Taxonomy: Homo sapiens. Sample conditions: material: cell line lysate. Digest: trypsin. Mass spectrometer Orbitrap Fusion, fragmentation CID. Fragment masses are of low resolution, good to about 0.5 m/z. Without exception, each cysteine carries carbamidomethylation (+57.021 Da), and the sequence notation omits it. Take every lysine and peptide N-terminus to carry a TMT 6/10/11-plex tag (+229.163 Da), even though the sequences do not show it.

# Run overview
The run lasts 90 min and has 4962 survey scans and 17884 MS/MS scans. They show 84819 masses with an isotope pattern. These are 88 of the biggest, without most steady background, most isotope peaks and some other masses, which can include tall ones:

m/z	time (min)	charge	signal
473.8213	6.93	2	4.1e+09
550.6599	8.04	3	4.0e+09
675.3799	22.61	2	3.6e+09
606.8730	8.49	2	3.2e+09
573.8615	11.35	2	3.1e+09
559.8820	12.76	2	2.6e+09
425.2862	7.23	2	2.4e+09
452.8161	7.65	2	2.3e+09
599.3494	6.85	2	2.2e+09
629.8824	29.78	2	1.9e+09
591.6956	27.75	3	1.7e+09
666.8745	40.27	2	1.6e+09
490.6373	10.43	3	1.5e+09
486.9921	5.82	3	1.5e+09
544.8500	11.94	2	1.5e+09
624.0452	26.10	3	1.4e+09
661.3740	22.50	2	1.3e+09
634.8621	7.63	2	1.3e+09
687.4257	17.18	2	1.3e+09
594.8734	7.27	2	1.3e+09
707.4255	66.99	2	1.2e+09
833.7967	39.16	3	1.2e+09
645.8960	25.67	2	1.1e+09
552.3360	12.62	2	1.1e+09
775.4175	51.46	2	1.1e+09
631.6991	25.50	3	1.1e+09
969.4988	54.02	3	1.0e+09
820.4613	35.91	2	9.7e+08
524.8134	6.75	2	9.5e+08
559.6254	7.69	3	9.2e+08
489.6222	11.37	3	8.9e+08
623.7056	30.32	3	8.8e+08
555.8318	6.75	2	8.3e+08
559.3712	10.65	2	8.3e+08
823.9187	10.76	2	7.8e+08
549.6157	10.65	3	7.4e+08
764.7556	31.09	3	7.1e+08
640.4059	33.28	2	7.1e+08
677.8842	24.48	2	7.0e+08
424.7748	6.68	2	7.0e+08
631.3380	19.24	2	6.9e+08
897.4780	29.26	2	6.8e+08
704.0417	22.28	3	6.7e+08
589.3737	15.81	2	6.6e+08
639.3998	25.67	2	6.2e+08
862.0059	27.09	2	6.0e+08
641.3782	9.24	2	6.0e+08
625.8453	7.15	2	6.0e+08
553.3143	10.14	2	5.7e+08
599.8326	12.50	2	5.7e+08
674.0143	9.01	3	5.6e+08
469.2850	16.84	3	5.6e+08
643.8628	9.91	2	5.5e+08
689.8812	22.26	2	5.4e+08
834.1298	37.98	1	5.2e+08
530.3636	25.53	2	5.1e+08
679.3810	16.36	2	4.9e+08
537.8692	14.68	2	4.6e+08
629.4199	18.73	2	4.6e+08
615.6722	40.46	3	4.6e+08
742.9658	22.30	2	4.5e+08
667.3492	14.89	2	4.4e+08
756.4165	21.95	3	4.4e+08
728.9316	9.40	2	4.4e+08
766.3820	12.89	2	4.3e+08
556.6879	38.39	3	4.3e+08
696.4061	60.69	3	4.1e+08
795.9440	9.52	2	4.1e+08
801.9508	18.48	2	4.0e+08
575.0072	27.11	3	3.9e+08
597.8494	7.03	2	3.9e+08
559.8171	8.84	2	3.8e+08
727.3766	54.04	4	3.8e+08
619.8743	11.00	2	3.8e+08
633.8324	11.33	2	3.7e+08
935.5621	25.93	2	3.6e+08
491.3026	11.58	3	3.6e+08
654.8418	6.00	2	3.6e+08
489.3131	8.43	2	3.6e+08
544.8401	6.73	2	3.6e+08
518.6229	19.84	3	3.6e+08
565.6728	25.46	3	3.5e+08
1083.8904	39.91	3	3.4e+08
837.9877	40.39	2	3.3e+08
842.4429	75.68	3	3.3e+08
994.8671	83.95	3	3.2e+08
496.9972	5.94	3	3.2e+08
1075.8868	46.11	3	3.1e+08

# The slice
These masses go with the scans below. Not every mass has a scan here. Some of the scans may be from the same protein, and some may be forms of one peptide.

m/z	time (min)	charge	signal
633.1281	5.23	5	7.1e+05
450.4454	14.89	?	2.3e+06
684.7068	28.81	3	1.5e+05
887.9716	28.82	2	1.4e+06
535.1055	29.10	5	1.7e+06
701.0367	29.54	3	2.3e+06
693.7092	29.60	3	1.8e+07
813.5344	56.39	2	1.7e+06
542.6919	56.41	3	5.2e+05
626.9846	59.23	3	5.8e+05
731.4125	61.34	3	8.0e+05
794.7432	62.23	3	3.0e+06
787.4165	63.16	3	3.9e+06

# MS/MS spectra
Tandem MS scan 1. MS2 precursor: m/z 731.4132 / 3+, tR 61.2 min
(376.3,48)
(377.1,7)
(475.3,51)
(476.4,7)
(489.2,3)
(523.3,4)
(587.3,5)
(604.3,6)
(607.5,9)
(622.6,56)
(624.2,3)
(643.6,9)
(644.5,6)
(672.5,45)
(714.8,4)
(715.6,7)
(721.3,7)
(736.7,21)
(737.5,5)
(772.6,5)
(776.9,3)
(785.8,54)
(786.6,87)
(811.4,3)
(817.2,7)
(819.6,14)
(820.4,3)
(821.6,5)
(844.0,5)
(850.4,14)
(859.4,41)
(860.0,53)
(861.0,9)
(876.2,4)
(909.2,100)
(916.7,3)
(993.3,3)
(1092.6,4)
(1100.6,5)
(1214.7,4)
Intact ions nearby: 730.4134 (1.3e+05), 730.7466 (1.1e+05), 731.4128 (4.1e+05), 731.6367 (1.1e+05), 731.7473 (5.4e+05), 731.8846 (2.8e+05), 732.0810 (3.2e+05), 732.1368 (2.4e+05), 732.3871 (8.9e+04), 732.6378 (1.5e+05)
Potential peptides:
1) SLEGLNQELEEVFVK (very strong, 99%)
Fragment assignments: 376.3 is y1+, 377.1 is y1+ M+1, 475.3 is y2+, 476.4 is y2+ M+1, 604.3 is y3-H2O+, 607.5 is b9++, 622.6 is y3+, 721.3 is y4+, 736.7 is b11++, 776.9 is b12-H2O++, 785.8 is b12++, 850.4 is y5+, 859.4 is b13++, 909.2 is b14++, 1092.6 is y7+, 1100.6 is b8+

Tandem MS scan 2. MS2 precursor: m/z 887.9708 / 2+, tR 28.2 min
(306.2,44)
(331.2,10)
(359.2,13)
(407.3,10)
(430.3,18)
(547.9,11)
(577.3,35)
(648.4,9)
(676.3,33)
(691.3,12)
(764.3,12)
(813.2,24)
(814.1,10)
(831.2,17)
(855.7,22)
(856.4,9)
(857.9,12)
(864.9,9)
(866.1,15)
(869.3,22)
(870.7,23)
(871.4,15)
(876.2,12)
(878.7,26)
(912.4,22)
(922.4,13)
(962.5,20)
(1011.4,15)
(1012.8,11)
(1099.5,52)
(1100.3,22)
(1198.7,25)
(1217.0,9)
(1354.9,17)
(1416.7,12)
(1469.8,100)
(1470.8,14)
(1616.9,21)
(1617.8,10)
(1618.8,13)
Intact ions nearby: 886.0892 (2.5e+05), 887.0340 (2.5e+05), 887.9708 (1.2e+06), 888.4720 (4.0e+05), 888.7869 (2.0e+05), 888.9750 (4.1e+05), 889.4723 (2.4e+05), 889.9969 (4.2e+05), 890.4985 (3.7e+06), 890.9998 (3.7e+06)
Potential peptides:
1) EAFVHVVTLEDMR (very strong, 99%)
Fragment assignments: 306.2 is y2+, 331.2 is a1+, 359.2 is b1+, 430.3 is b2+, 577.3 is b3+, 648.4 is a4+, 676.3 is b4+, 764.3 is y6+, 878.7 is precursor-H2O++, 912.4 is b6+, 962.5 is y8+, 1099.5 is y9+, 1198.7 is y10+, 1416.7 is y12+, 1469.8 is b11+, 1470.8 is b11+ M+1

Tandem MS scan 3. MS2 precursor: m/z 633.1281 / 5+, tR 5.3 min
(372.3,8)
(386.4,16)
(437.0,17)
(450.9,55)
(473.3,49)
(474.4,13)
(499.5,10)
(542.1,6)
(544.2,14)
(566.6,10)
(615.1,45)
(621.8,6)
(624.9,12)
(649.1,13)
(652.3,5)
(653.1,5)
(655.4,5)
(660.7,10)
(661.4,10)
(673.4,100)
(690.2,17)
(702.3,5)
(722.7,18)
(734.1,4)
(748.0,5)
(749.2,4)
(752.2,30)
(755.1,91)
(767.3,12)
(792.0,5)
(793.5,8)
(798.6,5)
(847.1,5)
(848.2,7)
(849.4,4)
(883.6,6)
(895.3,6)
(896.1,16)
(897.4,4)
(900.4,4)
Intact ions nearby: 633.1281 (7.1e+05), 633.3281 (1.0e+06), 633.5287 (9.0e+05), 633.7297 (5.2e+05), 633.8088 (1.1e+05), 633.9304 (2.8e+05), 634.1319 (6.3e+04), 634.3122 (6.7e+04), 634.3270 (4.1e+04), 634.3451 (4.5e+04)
Potential peptides:
1) QRQEEPPPGPQRPDQSAAAAGPGDPK with a sodium ion in place of a proton (+21.982 Da); the site is not settled (weak, 40%)
Fragment assignments: 386.4 is b4++, 450.9 is b5++, 473.3 is y2+, 474.4 is y2+ M+1, 499.5 is b6++, 615.1 is b14+++, 624.9 is b9++, 673.4 is b10++, 690.2 is y19+++, 722.7 is y20+++, 755.1 is y21+++, 767.3 is y14++, 900.4 is b5+

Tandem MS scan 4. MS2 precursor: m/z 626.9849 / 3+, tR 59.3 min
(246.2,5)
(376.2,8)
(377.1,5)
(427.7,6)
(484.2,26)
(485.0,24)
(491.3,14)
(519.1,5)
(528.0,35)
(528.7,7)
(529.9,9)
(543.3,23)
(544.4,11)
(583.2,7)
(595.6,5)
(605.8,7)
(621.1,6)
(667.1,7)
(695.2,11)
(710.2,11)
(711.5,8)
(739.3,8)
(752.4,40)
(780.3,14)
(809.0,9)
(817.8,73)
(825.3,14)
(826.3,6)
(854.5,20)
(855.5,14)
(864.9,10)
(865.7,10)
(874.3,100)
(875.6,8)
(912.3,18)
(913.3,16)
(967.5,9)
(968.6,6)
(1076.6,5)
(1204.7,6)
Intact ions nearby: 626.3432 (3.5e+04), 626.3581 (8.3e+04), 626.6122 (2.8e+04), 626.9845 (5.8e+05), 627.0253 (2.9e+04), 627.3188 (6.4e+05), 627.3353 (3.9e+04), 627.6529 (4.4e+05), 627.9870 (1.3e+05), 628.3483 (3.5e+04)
Potential peptides:
1) ISIPVDISDSDMMLN (very strong, 99%)
Fragment assignments: 246.2 is y2+, 427.7 is b6++, 484.2 is b7++, 528.0 is b8++, 543.3 is b3+, 544.4 is b3+ M+1, 621.1 is precursor-H2O+++, 710.2 is y6+, 752.4 is b12++, 817.8 is b13++, 825.3 is y7+, 826.3 is y7+ M+1, 854.5 is b6+, 855.5 is b6+ M+1, 864.9 is b14-H2O++, 874.3 is b14++, 912.3 is y8+, 967.5 is b7+, 968.6 is b7+ M+1

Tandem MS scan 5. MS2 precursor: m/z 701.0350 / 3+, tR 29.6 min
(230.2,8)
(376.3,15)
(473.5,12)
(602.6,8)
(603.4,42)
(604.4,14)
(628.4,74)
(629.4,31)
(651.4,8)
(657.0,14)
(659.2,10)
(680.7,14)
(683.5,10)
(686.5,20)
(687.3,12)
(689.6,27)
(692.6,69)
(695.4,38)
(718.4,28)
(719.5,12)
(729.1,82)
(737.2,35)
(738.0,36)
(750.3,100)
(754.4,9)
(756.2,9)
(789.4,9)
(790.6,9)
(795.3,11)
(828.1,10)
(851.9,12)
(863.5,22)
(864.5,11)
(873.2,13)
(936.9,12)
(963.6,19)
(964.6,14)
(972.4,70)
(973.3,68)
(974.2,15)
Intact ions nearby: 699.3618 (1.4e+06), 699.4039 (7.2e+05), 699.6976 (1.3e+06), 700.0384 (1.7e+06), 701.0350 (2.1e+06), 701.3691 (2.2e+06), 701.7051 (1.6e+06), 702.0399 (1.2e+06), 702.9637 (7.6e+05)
Potential peptides:
1) GLLDQNGFTADDINK plus a sodium ion in place of a proton (+21.982 Da), site not determined (weak, 40%)
Fragment assignments: 376.3 is y1+, 603.4 is y3+, 604.4 is y3+ M+1, 628.4 is b4+, 629.4 is b4+ M+1, 683.5 is b11-H2O++, 692.6 is b11++, 695.4 is precursor-H2O+++, 718.4 is y4+, 719.5 is y4+ M+1, 737.2 is y11++, 750.3 is b12++, 795.3 is y12++, 863.5 is b14++

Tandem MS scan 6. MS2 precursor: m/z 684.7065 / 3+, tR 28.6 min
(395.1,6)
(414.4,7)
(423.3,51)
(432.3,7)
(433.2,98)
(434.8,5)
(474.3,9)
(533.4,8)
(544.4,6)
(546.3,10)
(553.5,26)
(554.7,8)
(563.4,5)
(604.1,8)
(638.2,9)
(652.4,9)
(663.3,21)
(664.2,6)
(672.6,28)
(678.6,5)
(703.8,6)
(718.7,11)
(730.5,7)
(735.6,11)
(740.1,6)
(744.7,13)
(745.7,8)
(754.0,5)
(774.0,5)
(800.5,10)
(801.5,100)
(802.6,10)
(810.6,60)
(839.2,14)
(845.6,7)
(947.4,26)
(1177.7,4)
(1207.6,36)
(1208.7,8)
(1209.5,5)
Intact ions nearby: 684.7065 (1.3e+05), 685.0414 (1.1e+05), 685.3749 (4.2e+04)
Potential peptides:
1) EGFPTDAPYPTTLGK (strong, 90%)
Fragment assignments: 423.3 is y6++, 433.2 is y2+, 474.3 is b7++, 544.4 is y8-H2O++, 546.3 is y3+, 553.5 is y8++, 563.4 is b3+, 604.1 is b9++, 730.5 is y5-H2O+, 754.0 is b12++, 801.5 is b13-H2O++, 810.6 is b13++, 839.2 is b14++ or y14-NH3++, 845.6 is y6+, 947.4 is b7+, 1207.6 is b9+, 1208.7 is b9+ M+1

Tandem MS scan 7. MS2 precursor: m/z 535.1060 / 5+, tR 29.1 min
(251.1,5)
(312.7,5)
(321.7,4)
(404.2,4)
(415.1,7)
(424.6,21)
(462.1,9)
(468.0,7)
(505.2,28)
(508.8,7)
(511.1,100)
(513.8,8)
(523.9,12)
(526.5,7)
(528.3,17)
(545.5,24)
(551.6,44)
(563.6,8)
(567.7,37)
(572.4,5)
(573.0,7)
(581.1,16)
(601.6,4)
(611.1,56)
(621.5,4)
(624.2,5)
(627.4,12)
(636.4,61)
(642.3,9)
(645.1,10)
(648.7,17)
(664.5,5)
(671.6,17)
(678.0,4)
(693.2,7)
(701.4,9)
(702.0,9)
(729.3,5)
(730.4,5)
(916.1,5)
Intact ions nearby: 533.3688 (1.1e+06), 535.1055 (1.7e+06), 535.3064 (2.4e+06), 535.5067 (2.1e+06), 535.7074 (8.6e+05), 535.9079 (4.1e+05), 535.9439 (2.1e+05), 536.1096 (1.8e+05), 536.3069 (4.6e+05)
Potential peptides:
1) VRPVPLELHIQGFNISHTQTR (very strong, 99%)
Fragment assignments: 321.7 is y5++, 404.2 is y3+, 462.1 is b10+++ or y12-H2O+++, 505.2 is y4+, 511.1 is b7++, 513.8 is y13+++, 523.9 is b12+++, 551.6 is y14+++, 567.7 is b8++, 581.1 is y10++, 611.1 is b14+++, 624.2 is y5-H2O+, 642.3 is y5+, 645.1 is y11++, 648.7 is b15+++, 701.4 is y12++, 729.3 is y6+

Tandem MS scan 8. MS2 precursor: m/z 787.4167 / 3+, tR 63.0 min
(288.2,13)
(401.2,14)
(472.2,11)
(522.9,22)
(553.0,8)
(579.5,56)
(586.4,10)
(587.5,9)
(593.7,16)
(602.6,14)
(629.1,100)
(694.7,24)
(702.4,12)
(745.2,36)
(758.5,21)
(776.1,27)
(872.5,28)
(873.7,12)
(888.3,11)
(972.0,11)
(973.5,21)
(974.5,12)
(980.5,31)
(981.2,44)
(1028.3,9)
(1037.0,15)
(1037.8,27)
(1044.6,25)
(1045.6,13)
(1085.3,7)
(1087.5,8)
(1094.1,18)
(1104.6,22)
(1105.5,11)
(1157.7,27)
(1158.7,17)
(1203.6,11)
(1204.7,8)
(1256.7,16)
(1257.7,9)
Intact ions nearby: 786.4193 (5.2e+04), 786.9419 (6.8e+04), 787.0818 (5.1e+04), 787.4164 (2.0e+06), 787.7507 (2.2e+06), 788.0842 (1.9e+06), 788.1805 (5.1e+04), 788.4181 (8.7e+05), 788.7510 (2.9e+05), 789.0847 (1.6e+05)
Potential peptides:
1) MLLDPMGGIVMTNDGNAILR (very strong, 99%)
Fragment assignments: 288.2 is y2+, 401.2 is y3+, 522.9 is b8++, 553.0 is y10++, 579.5 is b9++, 586.4 is y5+, 602.6 is y11++, 629.1 is b10++, 694.7 is b11++, 702.4 is b4+, 745.2 is b12++, 758.5 is y7+, 872.5 is y8+, 873.7 is y8+ M+1, 888.3 is b15++, 973.5 is y9+, 974.5 is y9+ M+1, 980.5 is b17++, 1037.0 is b18++, 1044.6 is b8+, 1045.6 is b8+ M+1, 1087.5 is y10-NH3+, 1094.1 is b19++, 1104.6 is y10+, 1105.5 is y10+ M+1, 1157.7 is b9+, 1158.7 is b9+ M+1, 1203.6 is y11+, 1204.7 is y11+ M+1, 1256.7 is b10+, 1257.7 is b10+ M+1

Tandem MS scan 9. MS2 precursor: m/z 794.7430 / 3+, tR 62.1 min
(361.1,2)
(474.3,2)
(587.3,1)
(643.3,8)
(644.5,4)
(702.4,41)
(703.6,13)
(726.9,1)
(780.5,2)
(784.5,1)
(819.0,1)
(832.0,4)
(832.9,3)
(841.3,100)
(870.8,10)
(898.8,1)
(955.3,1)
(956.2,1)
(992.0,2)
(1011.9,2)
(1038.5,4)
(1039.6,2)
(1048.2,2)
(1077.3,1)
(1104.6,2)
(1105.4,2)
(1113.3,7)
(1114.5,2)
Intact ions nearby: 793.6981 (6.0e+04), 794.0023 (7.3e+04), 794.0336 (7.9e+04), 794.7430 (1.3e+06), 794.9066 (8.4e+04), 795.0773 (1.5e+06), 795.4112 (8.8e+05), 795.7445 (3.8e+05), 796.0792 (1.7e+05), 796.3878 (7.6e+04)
Potential peptides:
1) MLLDPMGGIVMTNDGNAILR with a sodium ion in place of a proton (+21.982 Da) (unlocalised) (weak, 40%)
Fragment assignments: 361.1 is b1+, 474.3 is b2+, 643.3 is y6+, 644.5 is y6+ M+1, 702.4 is b4+, 703.6 is b4+ M+1, 780.5 is y7+, 832.0 is y16-H2O++, 841.3 is y16++, 870.8 is b14++, 1011.9 is y19++, 1048.2 is b18++, 1104.6 is b19++

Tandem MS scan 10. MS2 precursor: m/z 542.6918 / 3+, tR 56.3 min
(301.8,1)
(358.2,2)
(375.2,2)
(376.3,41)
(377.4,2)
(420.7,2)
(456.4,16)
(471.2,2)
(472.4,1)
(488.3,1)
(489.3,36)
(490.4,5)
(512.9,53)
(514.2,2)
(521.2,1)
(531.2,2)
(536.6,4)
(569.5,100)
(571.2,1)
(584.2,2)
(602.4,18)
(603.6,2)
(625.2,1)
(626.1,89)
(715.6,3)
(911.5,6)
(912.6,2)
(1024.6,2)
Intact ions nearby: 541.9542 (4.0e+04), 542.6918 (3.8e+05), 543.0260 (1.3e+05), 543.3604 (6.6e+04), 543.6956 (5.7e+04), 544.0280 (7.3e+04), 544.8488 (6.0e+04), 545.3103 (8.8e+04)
Potential peptides:
1) APITDIAIIIK (strong, 90%)
Fragment assignments: 376.3 is y1+, 377.4 is y1+ M+1, 456.4 is b7++, 489.3 is y2+, 490.4 is y2+ M+1, 512.9 is b8++, 536.6 is precursor-H2O+++, 569.5 is b9++, 602.4 is y3+, 603.6 is y3+ M+1, 626.1 is b10++, 715.6 is y4+, 911.5 is b7+, 912.6 is b7+ M+1, 1024.6 is b8+

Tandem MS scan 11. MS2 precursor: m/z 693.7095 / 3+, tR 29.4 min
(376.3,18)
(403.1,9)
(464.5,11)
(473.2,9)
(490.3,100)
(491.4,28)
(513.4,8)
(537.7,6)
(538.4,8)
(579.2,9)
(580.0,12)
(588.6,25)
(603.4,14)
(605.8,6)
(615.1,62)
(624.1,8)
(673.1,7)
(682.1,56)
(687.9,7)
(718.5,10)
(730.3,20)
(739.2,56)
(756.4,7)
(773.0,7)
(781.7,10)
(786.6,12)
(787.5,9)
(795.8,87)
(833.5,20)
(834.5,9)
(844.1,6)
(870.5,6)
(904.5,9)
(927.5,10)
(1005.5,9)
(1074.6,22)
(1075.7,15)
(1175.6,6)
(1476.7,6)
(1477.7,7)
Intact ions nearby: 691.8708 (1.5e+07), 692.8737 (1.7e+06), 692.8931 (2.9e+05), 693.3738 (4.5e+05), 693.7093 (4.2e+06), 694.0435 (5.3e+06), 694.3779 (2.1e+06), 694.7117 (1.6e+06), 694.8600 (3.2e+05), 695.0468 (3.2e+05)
Potential peptides:
1) GLLDQNGFTADDINK (very strong, 99%)
Fragment assignments: 376.3 is y1+, 464.5 is b7++, 473.2 is y2-NH3+, 490.3 is y2+, 491.4 is y2+ M+1, 513.4 is b3+, 537.7 is b8++, 579.2 is b9-H2O++, 588.6 is b9++, 603.4 is y3+, 605.8 is y9++, 615.1 is b10-H2O++, 624.1 is b10++, 687.9 is precursor-H2O+++, 718.5 is y4+, 739.2 is b12++, 756.4 is b5+, 786.6 is b13-H2O++, 795.8 is b13++, 833.5 is y5+, 834.5 is y5+ M+1, 870.5 is b6+, 904.5 is y6+, 927.5 is b7+, 1005.5 is y7+, 1074.6 is b8+, 1075.7 is b8+ M+1, 1175.6 is b9+, 1476.7 is b12+, 1477.7 is b12+ M+1

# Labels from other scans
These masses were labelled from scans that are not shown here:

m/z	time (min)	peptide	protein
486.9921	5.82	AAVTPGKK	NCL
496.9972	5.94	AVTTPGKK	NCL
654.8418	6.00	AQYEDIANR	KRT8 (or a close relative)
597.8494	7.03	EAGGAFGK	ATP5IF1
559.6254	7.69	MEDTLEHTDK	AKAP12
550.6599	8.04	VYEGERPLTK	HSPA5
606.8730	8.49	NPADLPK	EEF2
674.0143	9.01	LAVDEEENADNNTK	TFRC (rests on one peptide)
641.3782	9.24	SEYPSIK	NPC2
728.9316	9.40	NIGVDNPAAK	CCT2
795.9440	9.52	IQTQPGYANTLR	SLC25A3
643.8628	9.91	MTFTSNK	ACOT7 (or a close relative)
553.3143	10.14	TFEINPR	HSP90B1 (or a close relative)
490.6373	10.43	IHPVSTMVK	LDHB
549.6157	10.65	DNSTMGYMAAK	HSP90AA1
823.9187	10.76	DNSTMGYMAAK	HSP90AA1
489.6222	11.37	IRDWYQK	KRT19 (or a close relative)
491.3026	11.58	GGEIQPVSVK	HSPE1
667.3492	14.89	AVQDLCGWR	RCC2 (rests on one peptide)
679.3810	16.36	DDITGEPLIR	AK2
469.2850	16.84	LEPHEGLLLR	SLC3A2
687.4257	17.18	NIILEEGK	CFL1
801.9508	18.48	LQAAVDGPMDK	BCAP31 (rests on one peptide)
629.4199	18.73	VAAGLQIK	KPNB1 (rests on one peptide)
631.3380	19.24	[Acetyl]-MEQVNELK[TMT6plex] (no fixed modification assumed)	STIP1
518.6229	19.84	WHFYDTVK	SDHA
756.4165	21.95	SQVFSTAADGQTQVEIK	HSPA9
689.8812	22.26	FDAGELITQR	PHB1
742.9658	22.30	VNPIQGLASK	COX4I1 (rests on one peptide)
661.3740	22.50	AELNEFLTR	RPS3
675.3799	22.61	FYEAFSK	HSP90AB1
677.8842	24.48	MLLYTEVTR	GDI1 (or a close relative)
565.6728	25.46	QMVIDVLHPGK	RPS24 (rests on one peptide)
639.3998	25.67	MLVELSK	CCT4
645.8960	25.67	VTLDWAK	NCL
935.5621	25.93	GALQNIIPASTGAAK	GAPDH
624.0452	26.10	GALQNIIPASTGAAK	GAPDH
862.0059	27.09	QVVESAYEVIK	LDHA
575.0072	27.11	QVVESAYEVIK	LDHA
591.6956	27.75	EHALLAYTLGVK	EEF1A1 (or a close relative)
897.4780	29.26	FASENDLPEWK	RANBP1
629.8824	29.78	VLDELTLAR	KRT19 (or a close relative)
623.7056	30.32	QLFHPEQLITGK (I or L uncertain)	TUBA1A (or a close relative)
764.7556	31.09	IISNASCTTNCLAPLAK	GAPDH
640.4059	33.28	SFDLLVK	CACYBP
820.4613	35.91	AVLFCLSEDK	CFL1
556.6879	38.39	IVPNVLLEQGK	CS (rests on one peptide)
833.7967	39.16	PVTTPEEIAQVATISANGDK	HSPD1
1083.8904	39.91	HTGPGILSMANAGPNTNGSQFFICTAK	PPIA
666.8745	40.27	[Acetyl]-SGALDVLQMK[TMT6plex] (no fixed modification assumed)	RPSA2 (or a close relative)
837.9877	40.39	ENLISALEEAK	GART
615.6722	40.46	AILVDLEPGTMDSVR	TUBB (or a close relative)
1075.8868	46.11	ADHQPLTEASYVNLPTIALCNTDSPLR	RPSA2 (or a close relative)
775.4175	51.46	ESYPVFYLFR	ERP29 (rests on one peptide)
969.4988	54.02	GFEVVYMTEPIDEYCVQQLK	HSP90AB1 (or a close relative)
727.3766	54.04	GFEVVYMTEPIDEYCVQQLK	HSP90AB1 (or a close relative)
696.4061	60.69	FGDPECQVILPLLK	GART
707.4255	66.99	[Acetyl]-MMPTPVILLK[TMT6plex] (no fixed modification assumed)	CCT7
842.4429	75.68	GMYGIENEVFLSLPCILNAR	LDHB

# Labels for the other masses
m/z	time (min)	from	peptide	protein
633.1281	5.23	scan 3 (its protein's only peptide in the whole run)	QRQEEPPPGPQRPDQSAAAAGPGDPK, carrying a sodium ion in place of a proton (+21.982 Da) at an undetermined site (only a guess)	TRIR, if the peptide is right (rests on one peptide)
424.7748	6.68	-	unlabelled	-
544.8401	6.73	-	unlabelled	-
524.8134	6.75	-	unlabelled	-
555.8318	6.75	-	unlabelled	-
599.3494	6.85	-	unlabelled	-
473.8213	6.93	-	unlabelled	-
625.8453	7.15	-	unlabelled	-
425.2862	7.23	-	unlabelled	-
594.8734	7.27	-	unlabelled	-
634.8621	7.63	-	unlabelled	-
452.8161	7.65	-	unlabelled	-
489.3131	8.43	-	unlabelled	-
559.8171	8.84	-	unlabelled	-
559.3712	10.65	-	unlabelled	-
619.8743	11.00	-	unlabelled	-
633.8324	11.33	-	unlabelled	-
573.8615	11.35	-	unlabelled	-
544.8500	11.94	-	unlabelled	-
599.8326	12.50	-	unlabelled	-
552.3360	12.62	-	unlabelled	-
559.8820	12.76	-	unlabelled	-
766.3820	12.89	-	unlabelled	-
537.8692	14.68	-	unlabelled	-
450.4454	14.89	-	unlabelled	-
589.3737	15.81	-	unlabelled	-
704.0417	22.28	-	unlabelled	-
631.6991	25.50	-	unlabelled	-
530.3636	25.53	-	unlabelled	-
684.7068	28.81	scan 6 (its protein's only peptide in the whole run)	EGFPTDAPYPTTLGK	ZNF8 (rests on one peptide)
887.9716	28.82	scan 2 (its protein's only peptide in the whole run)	EAFVHVVTLEDMR	RBM12 (rests on one peptide)
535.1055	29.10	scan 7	VRPVPLELHIQGFNISHTQTR	SNRNP200
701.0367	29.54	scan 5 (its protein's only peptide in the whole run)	GLLDQNGFTADDINK, carrying a sodium ion in place of a proton (+21.982 Da) at an undetermined site (only a guess)	HSPA14, if the peptide is right (rests on one peptide)
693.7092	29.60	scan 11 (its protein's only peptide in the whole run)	GLLDQNGFTADDINK	HSPA14 (rests on one peptide)
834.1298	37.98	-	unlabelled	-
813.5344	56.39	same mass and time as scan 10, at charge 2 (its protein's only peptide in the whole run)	APITDIAIIIK	DENND4C (rests on one peptide)
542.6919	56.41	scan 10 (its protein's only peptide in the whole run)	APITDIAIIIK	DENND4C (rests on one peptide)
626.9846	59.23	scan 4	ISIPVDISDSDMMLN	CCT3
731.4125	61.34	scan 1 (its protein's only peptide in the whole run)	SLEGLNQELEEVFVK	FAM117A (rests on one peptide)
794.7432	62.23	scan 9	MLLDPMGGIVMTNDGNAILR with a sodium ion in place of a proton (+21.982 Da); the site is not settled (only a guess)	CCT3, if the peptide is right
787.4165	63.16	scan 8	MLLDPMGGIVMTNDGNAILR	CCT3
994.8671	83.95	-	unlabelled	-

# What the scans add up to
- Scans 4 and 8: 2 peptides of T-complex protein 1 subunit gamma (CCT3, P49368). These scans cover residues 49-68 and 140-154 of its 545 residues. Scan 9 may belong here too.